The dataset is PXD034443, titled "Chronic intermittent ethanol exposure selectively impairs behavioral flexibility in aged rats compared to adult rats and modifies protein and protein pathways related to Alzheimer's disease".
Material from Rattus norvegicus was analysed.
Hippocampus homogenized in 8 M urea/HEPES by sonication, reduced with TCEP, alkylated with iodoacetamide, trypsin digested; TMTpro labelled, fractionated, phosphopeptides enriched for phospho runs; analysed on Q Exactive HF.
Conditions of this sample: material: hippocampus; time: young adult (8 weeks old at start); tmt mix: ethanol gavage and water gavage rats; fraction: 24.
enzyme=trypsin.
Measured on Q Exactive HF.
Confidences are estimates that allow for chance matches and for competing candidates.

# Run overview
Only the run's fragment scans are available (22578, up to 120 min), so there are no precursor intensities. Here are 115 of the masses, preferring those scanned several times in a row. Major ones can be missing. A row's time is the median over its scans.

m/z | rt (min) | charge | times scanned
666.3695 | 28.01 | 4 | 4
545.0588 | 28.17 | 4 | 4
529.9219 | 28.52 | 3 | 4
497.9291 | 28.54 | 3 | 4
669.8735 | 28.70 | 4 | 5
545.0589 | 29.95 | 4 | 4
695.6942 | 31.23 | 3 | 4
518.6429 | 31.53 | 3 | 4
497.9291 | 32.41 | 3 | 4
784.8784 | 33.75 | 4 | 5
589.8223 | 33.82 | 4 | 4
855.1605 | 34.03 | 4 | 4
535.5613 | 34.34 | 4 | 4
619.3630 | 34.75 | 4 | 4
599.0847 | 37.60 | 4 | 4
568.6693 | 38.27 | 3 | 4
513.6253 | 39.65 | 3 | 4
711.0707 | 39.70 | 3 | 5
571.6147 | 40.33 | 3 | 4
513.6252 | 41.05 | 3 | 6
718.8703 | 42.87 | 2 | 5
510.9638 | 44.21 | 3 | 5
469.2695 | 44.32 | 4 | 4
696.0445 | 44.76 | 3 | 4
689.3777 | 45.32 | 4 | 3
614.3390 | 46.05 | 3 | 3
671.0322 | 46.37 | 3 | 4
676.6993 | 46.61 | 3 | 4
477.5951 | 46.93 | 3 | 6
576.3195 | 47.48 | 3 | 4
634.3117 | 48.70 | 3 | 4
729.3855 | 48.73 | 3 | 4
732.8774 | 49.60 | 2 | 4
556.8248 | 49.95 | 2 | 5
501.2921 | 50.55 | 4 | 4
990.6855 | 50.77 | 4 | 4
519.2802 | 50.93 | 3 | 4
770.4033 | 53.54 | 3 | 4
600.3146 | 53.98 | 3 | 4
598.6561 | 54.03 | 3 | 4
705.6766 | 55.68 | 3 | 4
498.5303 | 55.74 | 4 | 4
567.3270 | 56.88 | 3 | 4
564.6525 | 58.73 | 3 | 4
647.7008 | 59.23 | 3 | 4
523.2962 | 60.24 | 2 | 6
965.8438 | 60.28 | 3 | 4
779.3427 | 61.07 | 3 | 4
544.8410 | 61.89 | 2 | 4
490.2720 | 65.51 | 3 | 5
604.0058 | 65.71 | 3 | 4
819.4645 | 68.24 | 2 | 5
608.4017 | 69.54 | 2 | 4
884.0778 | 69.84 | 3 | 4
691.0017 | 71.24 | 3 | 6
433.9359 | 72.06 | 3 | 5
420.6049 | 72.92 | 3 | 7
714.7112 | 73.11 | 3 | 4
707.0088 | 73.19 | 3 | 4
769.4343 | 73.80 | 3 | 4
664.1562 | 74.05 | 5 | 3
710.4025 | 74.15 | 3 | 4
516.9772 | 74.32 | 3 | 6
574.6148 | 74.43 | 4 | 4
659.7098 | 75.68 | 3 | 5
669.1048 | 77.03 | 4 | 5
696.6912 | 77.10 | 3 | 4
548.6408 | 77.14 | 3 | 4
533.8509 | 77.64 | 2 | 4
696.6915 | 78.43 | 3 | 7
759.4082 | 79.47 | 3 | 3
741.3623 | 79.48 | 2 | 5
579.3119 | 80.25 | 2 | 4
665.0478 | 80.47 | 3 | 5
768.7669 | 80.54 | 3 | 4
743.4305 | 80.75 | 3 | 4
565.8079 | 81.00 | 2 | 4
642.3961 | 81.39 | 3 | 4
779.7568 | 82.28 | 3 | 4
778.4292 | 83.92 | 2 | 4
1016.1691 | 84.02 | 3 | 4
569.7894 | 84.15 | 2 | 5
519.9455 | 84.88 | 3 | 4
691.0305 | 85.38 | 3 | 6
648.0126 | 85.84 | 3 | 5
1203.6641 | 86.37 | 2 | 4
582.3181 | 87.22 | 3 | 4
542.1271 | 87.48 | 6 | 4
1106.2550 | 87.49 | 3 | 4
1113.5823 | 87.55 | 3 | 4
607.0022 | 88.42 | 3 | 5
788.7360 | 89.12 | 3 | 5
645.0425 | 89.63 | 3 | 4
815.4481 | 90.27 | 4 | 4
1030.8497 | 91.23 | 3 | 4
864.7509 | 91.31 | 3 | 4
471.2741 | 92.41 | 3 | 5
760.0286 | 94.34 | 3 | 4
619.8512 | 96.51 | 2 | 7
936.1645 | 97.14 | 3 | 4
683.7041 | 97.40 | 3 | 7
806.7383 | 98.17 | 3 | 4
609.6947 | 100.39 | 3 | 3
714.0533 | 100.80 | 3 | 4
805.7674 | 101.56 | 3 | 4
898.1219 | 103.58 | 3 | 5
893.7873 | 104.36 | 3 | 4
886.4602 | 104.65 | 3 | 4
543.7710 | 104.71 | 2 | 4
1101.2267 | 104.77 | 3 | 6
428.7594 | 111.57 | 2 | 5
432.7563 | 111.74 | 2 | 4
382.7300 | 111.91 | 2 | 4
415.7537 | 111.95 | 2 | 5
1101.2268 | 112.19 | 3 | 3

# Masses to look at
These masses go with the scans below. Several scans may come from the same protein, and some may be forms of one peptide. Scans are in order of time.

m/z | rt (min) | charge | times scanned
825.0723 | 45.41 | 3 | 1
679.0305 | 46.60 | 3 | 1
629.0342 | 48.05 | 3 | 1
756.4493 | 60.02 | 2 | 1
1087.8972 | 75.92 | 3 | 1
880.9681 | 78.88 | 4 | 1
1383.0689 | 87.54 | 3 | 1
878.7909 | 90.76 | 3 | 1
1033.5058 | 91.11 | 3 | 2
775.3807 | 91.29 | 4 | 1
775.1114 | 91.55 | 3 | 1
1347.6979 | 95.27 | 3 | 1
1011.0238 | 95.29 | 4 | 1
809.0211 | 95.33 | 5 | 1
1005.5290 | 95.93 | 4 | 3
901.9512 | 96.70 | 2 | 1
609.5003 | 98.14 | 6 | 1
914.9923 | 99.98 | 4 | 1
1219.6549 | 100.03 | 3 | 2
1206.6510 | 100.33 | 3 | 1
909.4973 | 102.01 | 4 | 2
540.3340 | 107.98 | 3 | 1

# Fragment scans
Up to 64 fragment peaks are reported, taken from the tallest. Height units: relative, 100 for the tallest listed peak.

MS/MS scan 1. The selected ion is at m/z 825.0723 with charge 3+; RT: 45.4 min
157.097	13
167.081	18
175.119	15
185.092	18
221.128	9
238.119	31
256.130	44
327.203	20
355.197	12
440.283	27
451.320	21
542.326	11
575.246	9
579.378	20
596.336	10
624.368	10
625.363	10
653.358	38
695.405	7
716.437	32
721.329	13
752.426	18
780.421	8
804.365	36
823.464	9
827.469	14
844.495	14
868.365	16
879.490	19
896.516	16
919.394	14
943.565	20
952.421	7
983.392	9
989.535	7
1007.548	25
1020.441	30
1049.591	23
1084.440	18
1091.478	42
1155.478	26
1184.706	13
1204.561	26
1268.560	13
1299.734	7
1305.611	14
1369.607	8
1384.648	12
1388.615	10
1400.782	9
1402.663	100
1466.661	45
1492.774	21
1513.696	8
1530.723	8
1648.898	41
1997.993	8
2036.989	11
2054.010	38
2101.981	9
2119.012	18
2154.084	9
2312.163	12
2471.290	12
Match: (tmtpro)-PSAVGYQPTLATDM(ox)GTMQER
Assignment confidence: strong, 95%
Explained peaks: 175.119: y1, 542.326: b3-H2O, 721.329: y6, 804.365: y7-CH4SO, 868.365: y7, 879.490: b6, 919.394: y8-CH4SO, 983.392: y8, 989.535: b7-H2O, 1007.548: b7, 1020.441: y9-CH4SO, 1084.440: y9, 1091.478: y10-CH4SO, 1155.478: y10, 1204.561: y11-CH4SO, 1268.560: y11, 1305.611: y12-CH4SO, 1369.607: y12, 1402.663: y13-CH4SO, 1466.661: y13, 1530.723: y14-CH4SO

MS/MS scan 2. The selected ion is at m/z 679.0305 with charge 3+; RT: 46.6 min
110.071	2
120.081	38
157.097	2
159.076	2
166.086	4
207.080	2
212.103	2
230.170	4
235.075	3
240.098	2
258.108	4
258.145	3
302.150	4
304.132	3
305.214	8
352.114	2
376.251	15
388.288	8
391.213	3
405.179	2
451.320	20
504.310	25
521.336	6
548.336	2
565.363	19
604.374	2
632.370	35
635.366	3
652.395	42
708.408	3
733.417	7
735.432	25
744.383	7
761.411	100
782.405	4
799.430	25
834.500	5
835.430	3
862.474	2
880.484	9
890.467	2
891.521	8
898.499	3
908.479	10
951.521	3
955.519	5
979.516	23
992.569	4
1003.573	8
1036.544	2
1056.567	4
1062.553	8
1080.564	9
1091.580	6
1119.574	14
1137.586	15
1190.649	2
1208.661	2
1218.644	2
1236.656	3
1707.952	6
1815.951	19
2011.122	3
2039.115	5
Match: (tmtpro)-AQQEFATGVM(ox)SNK(tmtpro)
Assignment confidence: very strong, 99%
Explained peaks: 120.081: immonium F, 157.097: int(GV), 159.076: int(TG), 207.080: int(M(ox)S-CO), 235.075: int(M(ox)S), 240.098: int(QE-H2O), 258.108: int(QE), 258.145: int(TGV), 304.132: int(GVM(ox)), 305.214: cleaved tag, 376.251: b1, 391.213: y4-H2O(2+), 405.179: int(QEF), 451.320: y1, 504.310: b2, 548.336: y2-NH3, 565.363: y2, 604.374: a3, 632.370: b3, 635.366: y3-NH3, 652.395: y3, 733.417: a4, 735.432: y4-CH4SO, 744.383: b4-NH3, 761.411: b4, 782.405: y4-NH3, 799.430: y4, 834.500: y5-CH4SO, 880.484: y5-H2O, 890.467: b5-H2O, 891.521: y6-CH4SO, 898.499: y5, 908.479: b5, 951.521: a6, 955.519: y6, 979.516: b6, 992.569: y7-CH4SO, 1056.567: y7, 1062.553: b7-H2O, 1080.564: b7, 1119.574: b8-H2O, 1137.586: b8, 1208.661: a9, 1218.644: b9-H2O, 1236.656: b9

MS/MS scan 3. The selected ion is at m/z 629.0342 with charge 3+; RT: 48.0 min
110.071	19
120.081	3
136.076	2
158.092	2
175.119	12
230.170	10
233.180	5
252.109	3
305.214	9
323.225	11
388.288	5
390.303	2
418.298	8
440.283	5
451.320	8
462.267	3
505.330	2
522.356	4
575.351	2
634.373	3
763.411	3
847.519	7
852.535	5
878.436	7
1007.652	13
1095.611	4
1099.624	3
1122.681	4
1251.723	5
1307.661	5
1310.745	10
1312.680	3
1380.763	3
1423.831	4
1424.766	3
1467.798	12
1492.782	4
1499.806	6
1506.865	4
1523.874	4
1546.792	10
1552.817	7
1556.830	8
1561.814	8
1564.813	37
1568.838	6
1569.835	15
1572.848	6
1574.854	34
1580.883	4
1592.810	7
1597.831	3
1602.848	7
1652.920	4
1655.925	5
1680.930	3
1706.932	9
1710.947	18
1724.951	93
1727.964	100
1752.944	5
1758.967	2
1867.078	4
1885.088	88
Match: (tmtpro)-LSEEDK(tmtpro)LTVSR
Assignment confidence: very strong, 99%
Explained peaks: 158.092: y1-NH3, 175.119: y1, 305.214: cleaved tag, 390.303: a1, 418.298: b1, 462.267: y4, 505.330: b2, 575.351: y5, 634.373: b3, 763.411: b4, 878.436: b5, 1007.652: y6, 1122.681: y7, 1251.723: y8, 1310.745: b6, 1380.763: y9, 1423.831: b7, 1467.798: y10, 1506.865: b8-H2O, 1885.088: precursor

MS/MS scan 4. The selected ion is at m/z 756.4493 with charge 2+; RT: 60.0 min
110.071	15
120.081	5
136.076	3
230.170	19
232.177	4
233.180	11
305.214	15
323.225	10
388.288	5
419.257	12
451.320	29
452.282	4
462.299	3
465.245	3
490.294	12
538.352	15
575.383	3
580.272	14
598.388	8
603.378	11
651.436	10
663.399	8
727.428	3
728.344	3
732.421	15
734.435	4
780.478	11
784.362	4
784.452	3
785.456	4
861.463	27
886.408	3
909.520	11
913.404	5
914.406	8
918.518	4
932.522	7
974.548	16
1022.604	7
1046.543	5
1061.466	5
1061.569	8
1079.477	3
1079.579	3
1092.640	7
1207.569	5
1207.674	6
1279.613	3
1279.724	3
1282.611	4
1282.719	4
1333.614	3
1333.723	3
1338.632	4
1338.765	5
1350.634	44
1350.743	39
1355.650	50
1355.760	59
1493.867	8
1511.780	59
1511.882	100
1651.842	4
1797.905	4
Match: (tmtpro)-NALEELSK(tmtpro)
Assignment confidence: very strong, 99%
Explained peaks: 305.214: cleaved tag, 419.257: b1, 451.320: y1, 462.299: a2, 490.294: b2, 538.352: y2, 575.383: a3, 603.378: b3, 651.436: y3, 732.421: b4, 780.478: y4, 861.463: b5, 909.520: y5, 974.548: b6, 1022.604: y6, 1061.569: b7, 1511.882: precursor

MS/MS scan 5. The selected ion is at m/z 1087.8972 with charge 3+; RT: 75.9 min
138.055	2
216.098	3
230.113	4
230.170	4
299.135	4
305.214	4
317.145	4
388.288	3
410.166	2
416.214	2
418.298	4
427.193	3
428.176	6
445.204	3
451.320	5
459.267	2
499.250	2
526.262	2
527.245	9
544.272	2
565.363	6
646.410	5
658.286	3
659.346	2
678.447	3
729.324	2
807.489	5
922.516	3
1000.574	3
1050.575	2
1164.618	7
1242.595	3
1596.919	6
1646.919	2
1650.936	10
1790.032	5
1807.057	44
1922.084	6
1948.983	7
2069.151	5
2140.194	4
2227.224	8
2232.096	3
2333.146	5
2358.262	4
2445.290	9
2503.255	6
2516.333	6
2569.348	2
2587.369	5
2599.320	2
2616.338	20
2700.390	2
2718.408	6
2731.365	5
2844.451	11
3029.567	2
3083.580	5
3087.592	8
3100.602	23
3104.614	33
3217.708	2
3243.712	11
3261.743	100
Match: QSTQVMAASMSAFDPLK(tmtpro)NQDEINK(tmtpro)
Assignment confidence: very strong, 99%
Explained peaks: 216.098: b2, 230.113: int(AAS), 299.135: b3-H2O, 305.214: cleaved tag, 317.145: b3, 416.214: int(STQV), 427.193: b4-H2O, 428.176: b4-NH3, 445.204: b4, 451.320: y1, 526.262: b5-H2O, 527.245: b5-NH3, 544.272: b5, 565.363: y2, 658.286: b6-NH3, 678.447: y3, 729.324: b7-NH3, 807.489: y4, 922.516: y5, 1000.574: int(PLK(tmtpro)NQD), 1050.575: y6, 1164.618: y7, 1596.919: y8, 1790.032: y10-NH3, 1807.057: y10, 1922.084: y11, 2069.151: y12, 2140.194: y13, 2227.224: y14, 2358.262: y15, 2445.290: y16, 2516.333: y17, 2569.348: y18-H2O, 2587.369: y18, 2700.390: y19-H2O, 2718.408: y19, 3029.567: y22-NH3

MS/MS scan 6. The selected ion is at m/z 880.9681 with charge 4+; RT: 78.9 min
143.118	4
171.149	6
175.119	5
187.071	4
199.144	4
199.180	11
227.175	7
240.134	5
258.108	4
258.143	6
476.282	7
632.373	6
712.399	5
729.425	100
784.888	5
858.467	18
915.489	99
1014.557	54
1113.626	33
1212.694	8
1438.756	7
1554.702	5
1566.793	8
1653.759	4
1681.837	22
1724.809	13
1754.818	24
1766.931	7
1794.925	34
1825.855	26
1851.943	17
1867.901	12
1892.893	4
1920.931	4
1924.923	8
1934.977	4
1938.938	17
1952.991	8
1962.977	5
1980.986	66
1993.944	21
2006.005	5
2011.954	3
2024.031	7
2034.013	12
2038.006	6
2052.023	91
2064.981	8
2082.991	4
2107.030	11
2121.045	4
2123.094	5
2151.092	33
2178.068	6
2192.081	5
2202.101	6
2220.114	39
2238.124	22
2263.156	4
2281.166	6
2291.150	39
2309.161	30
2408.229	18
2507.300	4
Match: (tmtpro)-ILTVEDHYYEGGIGEAVSAVVVGEPGVTVTR
Assignment confidence: very strong, 99%
Explained peaks: 171.149: int(VV-CO), 175.119: y1, 187.071: int(EG), 199.144: int(VV), 240.134: int(AVS-H2O), 258.108: int(GEA), 258.143: int(AVS), 476.282: y4, 632.373: y6, 712.399: y7-NH3, 729.425: y7, 858.467: y8, 915.489: y9, 1014.557: y10, 1113.626: y11, 1212.694: y12, 1438.756: b9, 1681.837: b12, 1766.931: a13, 1794.925: b13, 1851.943: b14, 1952.991: a15, 1962.977: b15-H2O, 1980.986: b15, 2024.031: a16, 2034.013: b16-H2O, 2052.023: b16, 2123.094: a17, 2151.092: b17, 2220.114: b18-H2O, 2238.124: b18, 2281.166: a19, 2291.150: b19-H2O, 2309.161: b19, 2408.229: b20, 2507.300: b21

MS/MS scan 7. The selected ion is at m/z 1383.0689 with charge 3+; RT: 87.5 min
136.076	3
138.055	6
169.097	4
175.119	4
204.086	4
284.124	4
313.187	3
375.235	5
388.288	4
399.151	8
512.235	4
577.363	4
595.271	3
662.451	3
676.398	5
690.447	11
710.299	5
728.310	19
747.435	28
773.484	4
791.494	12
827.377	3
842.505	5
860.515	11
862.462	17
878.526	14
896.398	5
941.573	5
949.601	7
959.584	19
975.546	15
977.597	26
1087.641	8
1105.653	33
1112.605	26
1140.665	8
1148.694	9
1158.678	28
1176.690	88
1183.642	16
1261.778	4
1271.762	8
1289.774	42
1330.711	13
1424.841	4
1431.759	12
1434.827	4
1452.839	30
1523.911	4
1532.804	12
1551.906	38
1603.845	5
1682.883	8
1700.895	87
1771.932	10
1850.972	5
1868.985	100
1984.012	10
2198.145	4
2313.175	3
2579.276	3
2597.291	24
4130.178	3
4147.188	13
Match: K(tmtpro)GSITSVQAIYVPADDLTDPAPATTFAHLDATTVLSR
Assignment confidence: very strong, 99%
Explained peaks: 136.076: immonium Y, 169.097: int(PA), 175.119: y1, 284.124: int(PAD), 313.187: int(QAI), 375.235: y3, 399.151: int(PADD), 512.235: int(PADDL), 577.363: b3, 662.451: a4, 676.398: y6, 690.447: b4, 747.435: y7, 773.484: b5-H2O, 791.494: b5, 862.462: y8, 878.526: b6, 949.601: a7, 959.584: b7-H2O, 975.546: y9, 977.597: b7, 1087.641: b8-H2O, 1105.653: b8, 1112.605: y10, 1148.694: a9, 1158.678: b9-H2O, 1176.690: b9, 1183.642: y11, 1261.778: a10, 1271.762: b10-H2O, 1289.774: b10, 1330.711: y12, 1424.841: a11, 1431.759: y13, 1434.827: b11-H2O, 1452.839: b11, 1523.911: a12, 1532.804: y14, 1551.906: b12, 1603.845: y15, 1682.883: y16-H2O, 1700.895: y16, 1771.932: y17, 1850.972: y18-H2O, 1868.985: y18, 1984.012: y19, 2198.145: y21, 2313.175: y22, 2579.276: y25-NH3, 4147.188: precursor

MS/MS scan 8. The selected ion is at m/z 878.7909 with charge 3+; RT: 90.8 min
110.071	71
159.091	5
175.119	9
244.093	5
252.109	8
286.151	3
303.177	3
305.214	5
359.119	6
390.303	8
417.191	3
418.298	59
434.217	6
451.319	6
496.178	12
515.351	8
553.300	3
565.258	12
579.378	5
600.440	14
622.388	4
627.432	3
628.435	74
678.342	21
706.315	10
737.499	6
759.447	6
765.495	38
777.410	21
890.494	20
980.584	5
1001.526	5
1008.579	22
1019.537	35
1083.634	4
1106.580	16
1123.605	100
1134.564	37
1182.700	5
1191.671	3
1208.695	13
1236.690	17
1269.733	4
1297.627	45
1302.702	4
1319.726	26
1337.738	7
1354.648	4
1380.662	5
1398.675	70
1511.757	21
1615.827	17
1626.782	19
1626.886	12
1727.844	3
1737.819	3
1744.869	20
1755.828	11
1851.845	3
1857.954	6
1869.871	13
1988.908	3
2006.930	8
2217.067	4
Match: (tmtpro)-IPIHNEDITYDELVLMMQR
Assignment confidence: very strong, 99%
Explained peaks: 110.071: immonium H, 175.119: y1, 244.093: int(NE), 252.109: int(HN), 286.151: y2-NH3, 303.177: y2, 305.214: cleaved tag, 359.119: int(NED), 390.303: a1, 417.191: y3-NH3, 418.298: b1, 434.217: y3, 496.178: int(HNED), 515.351: b2, 553.300: b7-H2O(2+), 565.258: y4, 600.440: a3, 628.435: b3, 678.342: y5, 706.315: int(PIHNED), 737.499: a4, 765.495: b4, 777.410: y6, 890.494: y7, 980.584: a6, 1001.526: y8-H2O, 1008.579: b6, 1019.537: y8, 1106.580: b7-NH3, 1123.605: b7, 1134.564: y9, 1208.695: a8, 1236.690: b8, 1297.627: y10, 1319.726: b9-H2O, 1337.738: b9, 1380.662: y11-H2O, 1398.675: y11, 1511.757: y12, 1615.827: b11, 1626.782: y13, 1727.844: b12-NH3, 1737.819: y14-H2O, 1744.869: b12, 1755.828: y14, 1851.845: y15-H2O, 1857.954: b13, 1869.871: y15, 1988.908: y16-H2O, 2006.930: y16, 2217.067: y18

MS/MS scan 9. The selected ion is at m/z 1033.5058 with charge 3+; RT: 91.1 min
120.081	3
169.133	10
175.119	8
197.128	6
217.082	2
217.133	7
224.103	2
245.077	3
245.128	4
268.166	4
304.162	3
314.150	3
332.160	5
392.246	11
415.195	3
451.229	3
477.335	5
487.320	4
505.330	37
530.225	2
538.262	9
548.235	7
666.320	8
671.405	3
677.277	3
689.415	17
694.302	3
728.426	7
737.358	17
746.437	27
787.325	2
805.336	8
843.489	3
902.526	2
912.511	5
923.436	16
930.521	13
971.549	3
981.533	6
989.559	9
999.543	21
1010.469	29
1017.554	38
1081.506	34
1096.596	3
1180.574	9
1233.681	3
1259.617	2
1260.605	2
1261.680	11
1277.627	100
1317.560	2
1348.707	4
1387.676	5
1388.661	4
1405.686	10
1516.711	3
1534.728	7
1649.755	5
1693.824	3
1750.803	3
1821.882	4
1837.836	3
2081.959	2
Match: (tmtpro)-SLPSGPSSPFSTDEQPVASWAQSFER
Assignment confidence: very strong, 99%
Explained peaks: 120.081: immonium F, 169.133: int(PV-CO), 175.119: y1, 197.128: int(PV), 217.082: int(TD), 217.133: int(PF-CO), 245.077: int(DE), 245.128: int(PF), 268.166: int(PVA), 304.162: y2, 314.150: int(SPF-H2O), 332.160: int(SPF), 392.246: b1, 451.229: y3, 477.335: a2, 487.320: b2-H2O, 505.330: b2, 538.262: y4, 548.235: int(PFSTD), 666.320: y5, 671.405: b4-H2O, 677.277: int(PFSTDE), 689.415: b4, 728.426: b5-H2O, 737.358: y6, 746.437: b5, 843.489: b6, 902.526: a7, 912.511: b7-H2O, 923.436: y7, 930.521: b7, 989.559: a8, 999.543: b8-H2O, 1010.469: y8, 1017.554: b8, 1081.506: y9, 1096.596: b9-H2O, 1180.574: y10, 1233.681: a10, 1259.617: y11-H2O, 1260.605: y11-NH3, 1261.680: b10, 1277.627: y11, 1348.707: b11, 1387.676: y12-H2O, 1388.661: y12-NH3, 1405.686: y12, 1516.711: y13-H2O, 1534.728: y13, 1649.755: y14, 1693.824: b14, 1750.803: y15, 1821.882: b15, 1837.836: y16, 2081.959: y18

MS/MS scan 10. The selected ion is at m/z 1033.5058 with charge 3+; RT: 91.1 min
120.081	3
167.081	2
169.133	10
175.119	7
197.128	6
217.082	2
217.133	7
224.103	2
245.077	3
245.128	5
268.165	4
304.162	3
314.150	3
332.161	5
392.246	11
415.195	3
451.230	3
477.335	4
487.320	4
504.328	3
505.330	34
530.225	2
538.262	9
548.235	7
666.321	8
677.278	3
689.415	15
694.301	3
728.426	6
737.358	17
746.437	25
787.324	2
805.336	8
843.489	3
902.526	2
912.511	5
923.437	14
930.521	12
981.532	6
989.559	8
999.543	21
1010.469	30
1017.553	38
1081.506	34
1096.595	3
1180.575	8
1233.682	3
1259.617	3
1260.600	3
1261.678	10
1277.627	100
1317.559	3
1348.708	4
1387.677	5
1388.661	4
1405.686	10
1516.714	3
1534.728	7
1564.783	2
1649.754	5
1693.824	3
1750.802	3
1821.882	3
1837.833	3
The same precursor as scan 9 and at about the same time. The peaks in common include scan 9's y9, y10, y11, y12, y13, y14, y15 and y16.
Match: (tmtpro)-SLPSGPSSPFSTDEQPVASWAQSFER
Assignment confidence: very strong, 99%
Explained peaks: 120.081: immonium F, 169.133: int(PV-CO), 175.119: y1, 197.128: int(PV), 217.082: int(TD), 217.133: int(PF-CO), 245.077: int(DE), 245.128: int(PF), 268.165: int(PVA), 304.162: y2, 314.150: int(SPF-H2O), 332.161: int(SPF), 392.246: b1, 451.230: y3, 477.335: a2, 487.320: b2-H2O, 505.330: b2, 538.262: y4, 548.235: int(PFSTD), 666.321: y5, 677.278: int(PFSTDE), 689.415: b4, 728.426: b5-H2O, 737.358: y6, 746.437: b5, 843.489: b6, 902.526: a7, 912.511: b7-H2O, 923.437: y7, 930.521: b7, 989.559: a8, 999.543: b8-H2O, 1010.469: y8, 1017.553: b8, 1081.506: y9, 1096.595: b9-H2O, 1180.575: y10, 1233.682: a10, 1259.617: y11-H2O, 1260.600: y11-NH3, 1261.678: b10, 1277.627: y11, 1348.708: b11, 1387.677: y12-H2O, 1388.661: y12-NH3, 1405.686: y12, 1516.714: y13-H2O, 1534.728: y13, 1564.783: b13, 1649.754: y14, 1693.824: b14, 1750.802: y15, 1821.882: b15, 1837.833: y16

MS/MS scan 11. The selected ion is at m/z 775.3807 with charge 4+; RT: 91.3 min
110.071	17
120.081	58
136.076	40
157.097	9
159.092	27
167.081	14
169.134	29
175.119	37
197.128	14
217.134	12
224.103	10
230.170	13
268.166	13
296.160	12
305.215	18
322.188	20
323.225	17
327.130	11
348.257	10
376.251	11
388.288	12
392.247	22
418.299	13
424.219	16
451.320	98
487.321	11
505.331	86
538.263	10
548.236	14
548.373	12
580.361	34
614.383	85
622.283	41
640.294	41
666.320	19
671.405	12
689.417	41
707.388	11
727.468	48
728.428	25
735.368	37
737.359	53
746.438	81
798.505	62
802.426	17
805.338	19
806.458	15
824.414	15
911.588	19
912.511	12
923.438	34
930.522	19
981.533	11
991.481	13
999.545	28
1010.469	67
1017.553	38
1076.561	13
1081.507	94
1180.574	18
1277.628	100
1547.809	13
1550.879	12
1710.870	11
Same neutral mass as scan 9, in a different charge state and at about the same time. Recurring here: scan 9's y4, y5, y6, y7, y8, y9, y10 and y11.
Match: (tmtpro)-SLPSGPSSPFSTDEQPVASWAQSFER
Assignment confidence: very strong, 99%
Explained peaks: 120.081: immonium F, 159.092: immonium W, 169.134: int(PV-CO), 175.119: y1, 197.128: int(PV), 268.166: int(PVA), 305.215: cleaved tag, 392.247: b1, 487.321: b2-H2O, 505.331: b2, 538.263: y4, 548.236: int(PFSTD), 666.320: y5, 671.405: b4-H2O, 689.417: b4, 728.428: b5-H2O, 737.359: y6, 746.438: b5, 912.511: b7-H2O, 923.438: y7, 930.522: b7, 999.545: b8-H2O, 1010.469: y8, 1017.553: b8, 1081.507: y9, 1180.574: y10, 1277.628: y11

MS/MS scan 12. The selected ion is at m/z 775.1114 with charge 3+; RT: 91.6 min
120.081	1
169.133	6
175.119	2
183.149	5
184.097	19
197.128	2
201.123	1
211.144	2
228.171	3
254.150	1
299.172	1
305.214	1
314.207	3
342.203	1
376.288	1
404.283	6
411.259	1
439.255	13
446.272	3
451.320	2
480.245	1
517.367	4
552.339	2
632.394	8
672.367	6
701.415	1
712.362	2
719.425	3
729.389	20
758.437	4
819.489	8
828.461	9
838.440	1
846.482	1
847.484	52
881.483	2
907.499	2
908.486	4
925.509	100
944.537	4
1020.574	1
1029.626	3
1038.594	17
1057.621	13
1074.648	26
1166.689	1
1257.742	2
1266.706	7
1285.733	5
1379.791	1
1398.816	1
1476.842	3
Match: (tmtpro)-VLDSGAPIK(succ)IPVGPETLGR
Assignment confidence: strong, 90%
Explained peaks: 169.133: int(PV-CO), 175.119: y1, 183.149: int(PI-CO), 197.128: int(PV), 211.144: int(PI), 254.150: int(PVG), 305.214: cleaved tag, 314.207: int(IK(succ)-CO), 342.203: int(IK(succ)), 376.288: a1, 404.283: b1, 439.255: int(PIK(succ)), 446.272: y4, 480.245: int(PVGPE), 517.367: b2, 552.339: int(PIK(succ)I), 632.394: b3, 672.367: y6, 701.415: b4-H2O, 712.362: y7-NH3, 719.425: b4, 729.389: y7, 758.437: b5-H2O, 819.489: a6, 828.461: y8, 847.484: b6, 907.499: y9-H2O, 908.486: y9-NH3, 925.509: y9, 944.537: b7, 1020.574: y10-H2O, 1029.626: a8, 1038.594: y10, 1057.621: b8, 1257.742: a9, 1266.706: y11, 1285.733: b9, 1379.791: y12, 1398.816: b10, 1476.842: y13

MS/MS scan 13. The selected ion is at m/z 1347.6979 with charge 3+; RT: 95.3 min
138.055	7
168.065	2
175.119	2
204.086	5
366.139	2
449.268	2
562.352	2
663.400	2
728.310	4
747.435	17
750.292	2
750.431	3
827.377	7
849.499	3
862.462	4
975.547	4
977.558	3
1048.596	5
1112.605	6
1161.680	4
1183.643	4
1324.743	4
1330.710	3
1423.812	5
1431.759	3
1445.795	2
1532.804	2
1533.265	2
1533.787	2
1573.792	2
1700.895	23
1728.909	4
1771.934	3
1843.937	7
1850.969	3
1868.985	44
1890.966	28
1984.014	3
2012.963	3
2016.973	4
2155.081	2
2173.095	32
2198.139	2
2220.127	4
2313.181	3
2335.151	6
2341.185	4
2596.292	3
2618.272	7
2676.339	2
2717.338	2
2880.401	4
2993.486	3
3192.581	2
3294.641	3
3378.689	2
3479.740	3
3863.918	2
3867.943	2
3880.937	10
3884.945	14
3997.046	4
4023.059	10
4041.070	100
Compared with scan 7, this peptide measures about 106.11 Da lighter. Shared peaks include scan 7's y13, y14, y16, y17, y18, y19, y21 and y22.
Match: (tmtpro)-GSITSVQAIYVPADDLTDPAPATTFAHLDATTVLSR, carrying a sodium ion in place of a proton (+21.982 Da) at an undetermined site
Assignment confidence: strong, 90%
Explained peaks: 175.119: y1, 449.268: b2, 562.352: b3, 663.400: b4, 747.435: y7, 750.431: b5, 849.499: b6, 862.462: y8, 975.547: y9, 977.558: b7, 1048.596: b8, 1112.605: y10, 1161.680: b9, 1183.643: y11, 1324.743: b10, 1330.710: y12, 1423.812: b11, 1431.759: y13, 1532.804: y14, 1700.895: y16, 1728.909: b14, 1771.934: y17, 1843.937: b15, 1850.969: y18-H2O, 1868.985: y18, 1984.014: y19, 2155.081: b18-H2O, 2173.095: b18, 2198.139: y21, 2313.181: y22, 2341.185: b20, 2618.272: y25, 2717.338: y26, 2880.401: y27, 2993.486: y28, 3192.581: y30, 3294.641: b29, 3378.689: y32, 3479.740: y33, 4041.070: precursor

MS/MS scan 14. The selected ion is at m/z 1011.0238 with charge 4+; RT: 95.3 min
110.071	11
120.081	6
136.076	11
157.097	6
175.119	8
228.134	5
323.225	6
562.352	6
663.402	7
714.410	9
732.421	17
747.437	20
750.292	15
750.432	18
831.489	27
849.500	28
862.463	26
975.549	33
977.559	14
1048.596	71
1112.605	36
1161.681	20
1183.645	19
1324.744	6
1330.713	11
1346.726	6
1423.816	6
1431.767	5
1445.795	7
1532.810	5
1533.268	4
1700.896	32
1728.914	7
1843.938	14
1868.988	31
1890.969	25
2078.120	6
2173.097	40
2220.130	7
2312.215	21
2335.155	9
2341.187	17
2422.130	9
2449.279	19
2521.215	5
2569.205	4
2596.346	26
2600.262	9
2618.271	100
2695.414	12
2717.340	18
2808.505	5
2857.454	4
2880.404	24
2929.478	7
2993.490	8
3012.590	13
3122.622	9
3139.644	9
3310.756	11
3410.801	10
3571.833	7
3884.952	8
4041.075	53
The same neutral mass as scan 13, in a different charge state and at about the same time. A modification may sit on another residue here, which would move the fragments between the two sites. Shared peaks include that scan's y13, y14, y16, y18, y25, y26, y27 and y28.
Match: (tmtpro)-GSITSVQAIYVPADDLTDPAPATTFAHLDATTVLSR with a sodium ion in place of a proton (+21.982 Da); the site is not settled
Assignment confidence: strong, 90%
Explained peaks: 110.071: immonium H, 120.081: immonium F, 136.076: immonium Y, 175.119: y1, 228.134: int(VQ), 562.352: b3, 663.402: b4, 732.421: b5-H2O, 747.437: y7, 750.432: b5, 831.489: b6-H2O, 849.500: b6, 862.463: y8, 975.549: y9, 977.559: b7, 1048.596: b8, 1112.605: y10, 1161.681: b9, 1183.645: y11, 1324.744: b10, 1330.713: y12, 1423.816: b11, 1431.767: y13, 1532.810: y14, 1700.896: y16, 1868.988: y18, 2173.097: b18, 2220.130: y21, 2335.155: y22, 2341.187: b20, 2521.215: y24, 2600.262: y25-H2O, 2618.271: y25, 2717.340: y26, 2880.404: y27, 2929.478: b26, 2993.490: y28, 4041.075: precursor

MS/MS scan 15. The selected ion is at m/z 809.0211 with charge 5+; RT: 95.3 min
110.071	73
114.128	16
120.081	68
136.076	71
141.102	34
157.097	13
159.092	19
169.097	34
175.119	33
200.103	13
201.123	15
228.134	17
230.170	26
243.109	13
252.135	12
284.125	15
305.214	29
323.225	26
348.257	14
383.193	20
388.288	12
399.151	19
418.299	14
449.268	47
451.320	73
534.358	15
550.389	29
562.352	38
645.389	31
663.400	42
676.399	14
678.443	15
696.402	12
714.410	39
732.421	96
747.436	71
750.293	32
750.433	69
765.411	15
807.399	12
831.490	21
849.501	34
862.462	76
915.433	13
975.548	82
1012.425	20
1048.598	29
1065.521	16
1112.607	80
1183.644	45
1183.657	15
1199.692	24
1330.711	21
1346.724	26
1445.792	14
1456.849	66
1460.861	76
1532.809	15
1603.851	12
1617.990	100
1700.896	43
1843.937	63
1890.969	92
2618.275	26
The same neutral mass and time as scan 14, whose y8, y9, y10, y11, y12, y14, y16 and y25 recur. So it is probably the same peptide, though this scan can't settle it alone.
Match: not identified

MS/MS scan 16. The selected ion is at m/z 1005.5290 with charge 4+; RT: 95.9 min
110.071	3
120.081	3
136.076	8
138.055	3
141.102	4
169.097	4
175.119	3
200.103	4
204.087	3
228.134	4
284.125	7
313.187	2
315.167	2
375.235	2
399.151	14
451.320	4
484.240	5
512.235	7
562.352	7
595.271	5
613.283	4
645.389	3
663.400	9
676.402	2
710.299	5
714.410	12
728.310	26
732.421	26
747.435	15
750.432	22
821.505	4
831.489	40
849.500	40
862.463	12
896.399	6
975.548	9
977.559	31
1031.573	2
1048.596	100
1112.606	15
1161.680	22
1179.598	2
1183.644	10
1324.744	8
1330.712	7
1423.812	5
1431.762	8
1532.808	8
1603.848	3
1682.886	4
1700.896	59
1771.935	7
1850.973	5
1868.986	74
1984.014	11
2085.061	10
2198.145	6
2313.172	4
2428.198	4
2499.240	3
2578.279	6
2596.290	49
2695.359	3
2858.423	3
Compared with scan 14, this peptide measures about 21.98 Da lighter. Shared peaks include scan 14's y9, y10, y11, y12, y13, y14, y16 and y18. Shifted by that mass: scan 14's y21 to 2198.145, y22 to 2313.172, y24 to 2499.240, y25 to 2596.290, y26 to 2695.359.
Match: (tmtpro)-GSITSVQAIYVPADDLTDPAPATTFAHLDATTVLSR
Assignment confidence: very strong, 99%
Explained peaks: 110.071: immonium H, 120.081: immonium F, 136.076: immonium Y, 141.102: int(PA-CO), 169.097: int(PA), 175.119: y1, 200.103: int(QA), 228.134: int(VQ), 284.125: int(PAD), 313.187: int(QAI), 315.167: int(SVQ), 375.235: y3, 399.151: int(PADD), 512.235: int(PADDL), 562.352: b3, 613.283: int(PADDLT), 645.389: b4-H2O, 663.400: b4, 676.402: y6, 732.421: b5-H2O, 747.435: y7, 750.432: b5, 821.505: a6, 831.489: b6-H2O, 849.500: b6, 862.463: y8, 975.548: y9, 977.559: b7, 1031.573: b8-NH3, 1048.596: b8, 1112.606: y10, 1161.680: b9, 1183.644: y11, 1324.744: b10, 1330.712: y12, 1423.812: b11, 1431.762: y13, 1532.808: y14, 1603.848: y15, 1682.886: y16-H2O, 1700.896: y16, 1771.935: y17, 1850.973: y18-H2O, 1868.986: y18, 1984.014: y19, 2085.061: y20, 2198.145: y21, 2313.172: y22, 2428.198: y23, 2499.240: y24, 2578.279: y25-H2O, 2596.290: y25, 2695.359: y26, 2858.423: y27

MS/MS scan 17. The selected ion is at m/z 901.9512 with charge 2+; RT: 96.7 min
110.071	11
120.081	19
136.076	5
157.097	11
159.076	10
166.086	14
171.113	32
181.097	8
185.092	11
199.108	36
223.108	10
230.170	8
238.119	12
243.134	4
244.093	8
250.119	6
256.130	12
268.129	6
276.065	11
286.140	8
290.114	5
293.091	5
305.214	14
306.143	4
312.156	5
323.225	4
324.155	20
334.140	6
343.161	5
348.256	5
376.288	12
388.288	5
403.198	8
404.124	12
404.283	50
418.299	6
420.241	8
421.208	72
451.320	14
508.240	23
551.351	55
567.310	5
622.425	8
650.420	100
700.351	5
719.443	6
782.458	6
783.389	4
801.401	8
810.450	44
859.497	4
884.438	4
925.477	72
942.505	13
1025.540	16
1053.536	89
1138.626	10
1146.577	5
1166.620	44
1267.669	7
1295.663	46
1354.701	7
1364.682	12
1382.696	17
Match: (tmtpro)-VFVC(cam)DQLESPTGF
Assignment confidence: very strong, 99%
Explained peaks: 120.081: immonium F, 157.097: int(SP-CO), 159.076: int(TG), 166.086: y1, 171.113: int(PT-CO), 181.097: int(PT-H2O), 185.092: int(SP), 199.108: int(PT), 223.108: y2, 238.119: int(PTG-H2O), 243.134: int(LE), 244.093: int(DQ), 256.130: int(PTG), 268.129: int(SPT-H2O), 276.065: int(C(cam)D), 286.140: int(SPT), 305.214: cleaved tag, 306.143: y3-H2O, 324.155: y3, 343.161: int(SPTG), 376.288: a1, 403.198: y4-H2O, 404.124: int(C(cam)DQ), 404.283: b1, 421.208: y4, 508.240: y5, 551.351: b2, 622.425: a3, 650.420: b3, 782.458: a4, 810.450: b4, 925.477: b5, 1025.540: a6, 1053.536: b6, 1138.626: a7, 1166.620: b7, 1267.669: a8, 1295.663: b8, 1354.701: a9, 1364.682: b9-H2O, 1382.696: b9

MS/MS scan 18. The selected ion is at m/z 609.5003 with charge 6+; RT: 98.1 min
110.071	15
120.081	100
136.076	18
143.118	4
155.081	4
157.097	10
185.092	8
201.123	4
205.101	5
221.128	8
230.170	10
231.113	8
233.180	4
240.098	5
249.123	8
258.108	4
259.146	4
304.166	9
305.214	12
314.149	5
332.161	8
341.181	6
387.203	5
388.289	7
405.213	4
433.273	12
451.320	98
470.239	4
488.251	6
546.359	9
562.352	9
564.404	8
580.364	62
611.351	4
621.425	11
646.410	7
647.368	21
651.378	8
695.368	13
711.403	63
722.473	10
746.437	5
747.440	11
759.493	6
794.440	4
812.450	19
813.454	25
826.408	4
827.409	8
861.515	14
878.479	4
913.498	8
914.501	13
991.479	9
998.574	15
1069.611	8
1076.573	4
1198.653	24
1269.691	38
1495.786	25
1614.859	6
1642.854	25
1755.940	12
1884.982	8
Match: (tmtpro)-QFAPIHAEAPEFIEM(ox)SVEQEILVTGIK(tmtpro) at M+1
Assignment confidence: very strong, 99%
Explained peaks: 110.071: immonium H, 120.081: immonium F, 201.123: int(VT), 240.098: int(EQ-H2O), 258.108: int(EQ), 305.214: cleaved tag, 433.273: b1, 451.320: y1, 564.404: y2, 580.364: y8-NH3(2+), 621.425: y3, 651.378: b3, 722.473: y4, 861.515: b5, 878.479: b13(2+), 913.498: precursor(4+), 998.574: b6, 1069.611: b7, 1198.653: b8, 1269.691: b9, 1495.786: b11, 1614.859: a12, 1642.854: b12, 1755.940: b13, 1884.982: b14

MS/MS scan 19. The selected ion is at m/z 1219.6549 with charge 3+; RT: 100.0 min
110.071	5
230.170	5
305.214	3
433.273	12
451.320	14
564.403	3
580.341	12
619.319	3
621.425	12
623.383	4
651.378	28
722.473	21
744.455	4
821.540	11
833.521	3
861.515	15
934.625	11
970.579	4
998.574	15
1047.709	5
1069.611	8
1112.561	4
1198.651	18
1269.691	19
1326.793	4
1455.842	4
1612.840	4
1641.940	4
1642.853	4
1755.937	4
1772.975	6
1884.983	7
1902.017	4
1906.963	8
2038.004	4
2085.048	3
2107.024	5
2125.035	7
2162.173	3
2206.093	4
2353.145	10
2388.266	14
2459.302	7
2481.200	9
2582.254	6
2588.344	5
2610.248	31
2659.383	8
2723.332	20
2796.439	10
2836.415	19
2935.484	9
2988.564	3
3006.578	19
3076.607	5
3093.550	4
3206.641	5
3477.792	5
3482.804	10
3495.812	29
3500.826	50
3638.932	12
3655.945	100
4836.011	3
Match: (tmtpro)-QFAPIHAEAPEFIEMSVEQEILVTGIK(tmtpro) with a sodium ion in place of a proton (+21.982 Da); the site is not settled
Assignment confidence: strong, 90%
Explained peaks: 110.071: immonium H, 305.214: cleaved tag, 433.273: b1, 451.320: y1, 564.403: y2, 580.341: b2, 619.319: int(PIHAEA), 621.425: y3, 623.383: a3, 651.378: b3, 722.473: y4, 821.540: y5, 833.521: a5, 861.515: b5, 934.625: y6, 970.579: a6, 998.574: b6, 1047.709: y7, 1069.611: b7, 1198.651: b8, 1269.691: b9, 1455.842: y10, 1612.840: y26(2+), 1641.940: y12, 1642.853: b12, 1755.937: b13, 1772.975: y13, 1884.983: b14, 1902.017: y14, 2085.048: b16-H2O, 2162.173: y16, 2353.145: b18, 2388.266: y18, 2459.302: y19, 2481.200: b19, 2582.254: a20, 2588.344: y20, 2610.248: b20, 2659.383: y21, 2723.332: b21, 2796.439: y22, 2836.415: b22, 2935.484: b23, 2988.564: y24-H2O, 3006.578: y24, 3093.550: b25, 3206.641: b26

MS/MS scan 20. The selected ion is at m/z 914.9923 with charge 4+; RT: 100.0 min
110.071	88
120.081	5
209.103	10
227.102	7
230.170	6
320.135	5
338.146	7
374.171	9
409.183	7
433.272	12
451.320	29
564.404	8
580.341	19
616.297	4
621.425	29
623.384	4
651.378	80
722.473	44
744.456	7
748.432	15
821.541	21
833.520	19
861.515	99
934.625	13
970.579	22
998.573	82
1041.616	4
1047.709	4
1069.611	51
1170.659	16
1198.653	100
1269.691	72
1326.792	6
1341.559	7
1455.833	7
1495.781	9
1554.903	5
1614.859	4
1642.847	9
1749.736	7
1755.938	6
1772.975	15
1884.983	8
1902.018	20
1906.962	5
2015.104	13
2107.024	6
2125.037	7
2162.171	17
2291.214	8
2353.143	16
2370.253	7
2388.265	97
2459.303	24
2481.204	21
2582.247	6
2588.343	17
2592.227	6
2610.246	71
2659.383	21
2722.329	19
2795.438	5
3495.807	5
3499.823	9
The same neutral mass as scan 19, at another charge and at about the same time. A modification may sit on another residue here, which would move the fragments between the two sites. Recurring here: scan 19's y10, y13, y14, y16, y18, y19, y20 and y21.
Match: (tmtpro)-QFAPIHAEAPEFIEMSVEQEILVTGIK(tmtpro) + a sodium ion in place of a proton (+21.982 Da) (site open)
Assignment confidence: strong, 90%
Explained peaks: 110.071: immonium H, 120.081: immonium F, 209.103: int(HA), 227.102: int(PE), 320.135: int(HAE-H2O), 338.146: int(HAE), 374.171: int(PEF), 409.183: int(HAEA), 433.272: b1, 451.320: y1, 564.404: y2, 580.341: b2, 616.297: int(PEFIE), 621.425: y3, 623.384: a3, 651.378: b3, 722.473: y4, 748.432: b4, 821.541: y5, 833.520: a5, 861.515: b5, 934.625: y6, 970.579: a6, 998.573: b6, 1041.616: a7, 1047.709: y7, 1069.611: b7, 1170.659: a8, 1198.653: b8, 1269.691: b9, 1326.792: y9, 1455.833: y10, 1495.781: b11, 1554.903: y11, 1614.859: a12, 1642.847: b12, 1755.938: b13, 1772.975: y13, 1884.983: b14, 1902.018: y14, 2015.104: y15, 2162.171: y16, 2291.214: y17, 2370.253: y18-H2O, 2388.265: y18, 2459.303: y19, 2582.247: a20, 2588.343: y20, 2592.227: b20-H2O, 2610.246: b20, 2659.383: y21

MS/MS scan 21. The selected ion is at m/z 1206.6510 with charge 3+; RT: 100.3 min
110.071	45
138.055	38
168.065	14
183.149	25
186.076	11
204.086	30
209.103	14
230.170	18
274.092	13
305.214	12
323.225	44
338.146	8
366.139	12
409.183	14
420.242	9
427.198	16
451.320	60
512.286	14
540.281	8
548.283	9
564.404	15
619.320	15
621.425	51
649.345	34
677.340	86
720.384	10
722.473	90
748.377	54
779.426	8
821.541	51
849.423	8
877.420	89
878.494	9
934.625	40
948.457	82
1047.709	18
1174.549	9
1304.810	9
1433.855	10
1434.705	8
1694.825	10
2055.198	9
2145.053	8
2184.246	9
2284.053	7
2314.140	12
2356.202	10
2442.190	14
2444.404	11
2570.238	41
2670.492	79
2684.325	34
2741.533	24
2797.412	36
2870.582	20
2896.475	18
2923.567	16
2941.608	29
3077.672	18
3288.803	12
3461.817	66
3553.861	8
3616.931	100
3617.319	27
Match: (tmtpro)-Q(-nh3)FAPIHAEAPEFIEMSVEQEILVTGIK(tmtpro)
Assignment confidence: very weak, 30%
Next best: anything else - moderate, 70%
Explained peaks: 110.071: immonium H, 305.214: cleaved tag, 338.146: int(HAE), 409.183: int(HAEA), 451.320: y1, 548.283: int(PIHAE), 564.404: y2, 619.320: int(PIHAEA), 621.425: y3, 722.473: y4, 821.541: y5, 934.625: y6, 1047.709: y7, 1304.810: y9, 1433.855: y10, 2314.140: b18, 2442.190: b19, 2684.325: b21, 2797.412: b22, 2896.475: b23

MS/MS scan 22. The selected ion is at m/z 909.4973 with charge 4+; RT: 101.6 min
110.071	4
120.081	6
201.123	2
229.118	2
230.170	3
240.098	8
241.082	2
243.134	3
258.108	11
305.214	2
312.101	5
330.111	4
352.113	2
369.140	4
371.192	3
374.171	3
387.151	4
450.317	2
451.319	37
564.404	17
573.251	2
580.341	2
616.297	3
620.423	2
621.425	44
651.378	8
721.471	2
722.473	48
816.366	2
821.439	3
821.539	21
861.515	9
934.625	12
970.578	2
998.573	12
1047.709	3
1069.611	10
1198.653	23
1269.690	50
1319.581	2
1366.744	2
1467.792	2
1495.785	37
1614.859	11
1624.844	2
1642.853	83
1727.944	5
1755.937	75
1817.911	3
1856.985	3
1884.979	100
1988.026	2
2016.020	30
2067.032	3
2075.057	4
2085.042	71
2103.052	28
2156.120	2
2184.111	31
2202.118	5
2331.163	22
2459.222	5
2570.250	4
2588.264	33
Against scan 20, this peptide measures about 21.98 Da lighter. The peaks in common include that scan's b14, y1, y2, y3, y4, y5, y6 and y7. Shifted by that mass: that scan's b20 to 2588.264.
Match: (tmtpro)-QFAPIHAEAPEFIEMSVEQEILVTGIK(tmtpro)
Assignment confidence: very strong, 99%
Explained peaks: 110.071: immonium H, 120.081: immonium F, 201.123: int(VT), 229.118: int(VE), 240.098: int(EQ-H2O), 243.134: int(IE), 258.108: int(EQ), 305.214: cleaved tag, 369.140: int(EQE-H2O), 371.192: int(QEI), 374.171: int(PEF), 387.151: int(EQE), 451.319: y1, 564.404: y2, 580.341: b2, 616.297: int(PEFIE), 621.425: y3, 651.378: b3, 722.473: y4, 821.539: y5, 861.515: b5, 934.625: y6, 970.578: a6, 998.573: b6, 1047.709: y7, 1069.611: b7, 1198.653: b8, 1269.690: b9, 1366.744: b10, 1467.792: a11, 1495.785: b11, 1614.859: a12, 1624.844: b12-H2O, 1642.853: b12, 1727.944: a13, 1755.937: b13, 1856.985: a14, 1884.979: b14, 1988.026: a15, 2016.020: b15, 2075.057: a16, 2085.042: b16-H2O, 2103.052: b16, 2184.111: b17-H2O, 2202.118: b17, 2331.163: b18, 2459.222: b19, 2570.250: b20-H2O, 2588.264: b20

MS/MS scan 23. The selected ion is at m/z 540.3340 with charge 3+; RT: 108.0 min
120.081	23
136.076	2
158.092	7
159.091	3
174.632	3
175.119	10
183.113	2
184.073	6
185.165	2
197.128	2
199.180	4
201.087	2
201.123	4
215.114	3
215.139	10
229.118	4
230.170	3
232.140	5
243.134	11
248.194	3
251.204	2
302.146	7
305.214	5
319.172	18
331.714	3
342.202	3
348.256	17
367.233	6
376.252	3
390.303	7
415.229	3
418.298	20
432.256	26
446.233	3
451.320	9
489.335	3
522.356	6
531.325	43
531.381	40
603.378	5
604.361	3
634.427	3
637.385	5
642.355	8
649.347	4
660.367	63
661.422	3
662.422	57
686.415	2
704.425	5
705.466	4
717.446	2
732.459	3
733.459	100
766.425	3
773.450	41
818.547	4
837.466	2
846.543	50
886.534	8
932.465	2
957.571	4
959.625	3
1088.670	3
Match: (tmtpro)-ILMALLEVLSGR
Assignment confidence: very strong, 99%
Explained peaks: 158.092: y1-NH3, 175.119: y1, 183.113: int(LS-H2O), 201.123: int(LS), 215.114: y2-NH3, 215.139: int(LE-CO), 229.118: int(EV), 232.140: y2, 243.134: int(LE), 302.146: y3-NH3, 305.214: cleaved tag, 319.172: y3, 342.202: int(LEV), 390.303: a1, 415.229: y4-NH3, 418.298: b1, 432.256: y4, 531.325: y5, 531.381: b2, 634.427: a3, 642.355: y6-H2O, 660.367: y6, 662.422: b3, 705.466: a4, 733.459: b4, 773.450: y7, 818.547: a5, 846.543: b5, 886.534: y8, 957.571: y9, 959.625: b6, 1088.670: b7

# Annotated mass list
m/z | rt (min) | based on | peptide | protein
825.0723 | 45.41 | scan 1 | (tmtpro)-PSAVGYQPTLATDM(ox)GTMQER | Atp5f1b
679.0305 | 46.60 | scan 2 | (tmtpro)-AQQEFATGVM(ox)SNK(tmtpro) | Scamp1
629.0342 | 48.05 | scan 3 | (tmtpro)-LSEEDK(tmtpro)LTVSR | Atp5f1b
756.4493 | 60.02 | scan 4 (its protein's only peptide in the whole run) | (tmtpro)-NALEELSK(tmtpro) | Pikfyve (rests on one peptide)
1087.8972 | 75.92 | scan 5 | QSTQVMAASMSAFDPLK(tmtpro)NQDEINK(tmtpro) | Tfg
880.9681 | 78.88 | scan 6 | (tmtpro)-ILTVEDHYYEGGIGEAVSAVVVGEPGVTVTR | Tkt
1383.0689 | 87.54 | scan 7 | K(tmtpro)GSITSVQAIYVPADDLTDPAPATTFAHLDATTVLSR | Atp5f1b
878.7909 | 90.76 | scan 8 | (tmtpro)-IPIHNEDITYDELVLMMQR | Tfg
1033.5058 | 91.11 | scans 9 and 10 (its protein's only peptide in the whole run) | (tmtpro)-SLPSGPSSPFSTDEQPVASWAQSFER | Rgs14 (rests on one peptide)
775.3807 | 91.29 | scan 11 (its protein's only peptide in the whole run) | (tmtpro)-SLPSGPSSPFSTDEQPVASWAQSFER | Rgs14 (rests on one peptide)
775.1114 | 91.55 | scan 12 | (tmtpro)-VLDSGAPIK(succ)IPVGPETLGR | Atp5f1b
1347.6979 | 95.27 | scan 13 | (tmtpro)-GSITSVQAIYVPADDLTDPAPATTFAHLDATTVLSR and a sodium ion in place of a proton (+21.982 Da), position not fixed by the fragments | Atp5f1b
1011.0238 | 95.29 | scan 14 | (tmtpro)-GSITSVQAIYVPADDLTDPAPATTFAHLDATTVLSR with a sodium ion in place of a proton (+21.982 Da); the site is not settled | Atp5f1b
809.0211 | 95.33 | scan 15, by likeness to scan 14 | (tmtpro)-GSITSVQAIYVPADDLTDPAPATTFAHLDATTVLSR, carrying a sodium ion in place of a proton (+21.982 Da) at an undetermined site | Atp5f1b
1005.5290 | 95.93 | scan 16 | (tmtpro)-GSITSVQAIYVPADDLTDPAPATTFAHLDATTVLSR | Atp5f1b
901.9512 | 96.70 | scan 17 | (tmtpro)-VFVC(cam)DQLESPTGF | Clmn
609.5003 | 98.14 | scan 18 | (tmtpro)-QFAPIHAEAPEFIEM(ox)SVEQEILVTGIK(tmtpro) at M+1 | Atp5f1b
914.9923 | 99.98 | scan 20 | (tmtpro)-QFAPIHAEAPEFIEMSVEQEILVTGIK(tmtpro) with a sodium ion in place of a proton (+21.982 Da) (unlocalised) | Atp5f1b
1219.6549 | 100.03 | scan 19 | (tmtpro)-QFAPIHAEAPEFIEMSVEQEILVTGIK(tmtpro) and a sodium ion in place of a proton (+21.982 Da), position not fixed by the fragments | Atp5f1b
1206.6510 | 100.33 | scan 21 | (tmtpro)-Q(-nh3)FAPIHAEAPEFIEMSVEQEILVTGIK(tmtpro) (only a guess) | Atp5f1b, if the peptide is right
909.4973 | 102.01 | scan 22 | (tmtpro)-QFAPIHAEAPEFIEMSVEQEILVTGIK(tmtpro) | Atp5f1b
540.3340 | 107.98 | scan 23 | (tmtpro)-ILMALLEVLSGR | Clmn

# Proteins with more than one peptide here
- Scans 1, 3, 7, 12, 13, 14, 16, 18, 19, 20 and 22: 6 peptides of ATP synthase F(1) complex catalytic subunit beta, mitochondrial (Atp5f1b, P10719). These scans cover residues 125-143, 162-188, 326-345, 351-387 and 446-456 of its 529 residues. Scan 21 may belong here too.
- Scans 5 and 8: 2 peptides of RCG52996, isoform CRA_a (Tfg, Q6AYR1). These scans cover residues 24-42 and 157-180 of its 398 residues.
- Scans 17 and 23: 2 peptides of Calmin (Clmn, A0A8I5ZQ75). These scans cover residues 67-78 and 350-362 of its 1079 residues.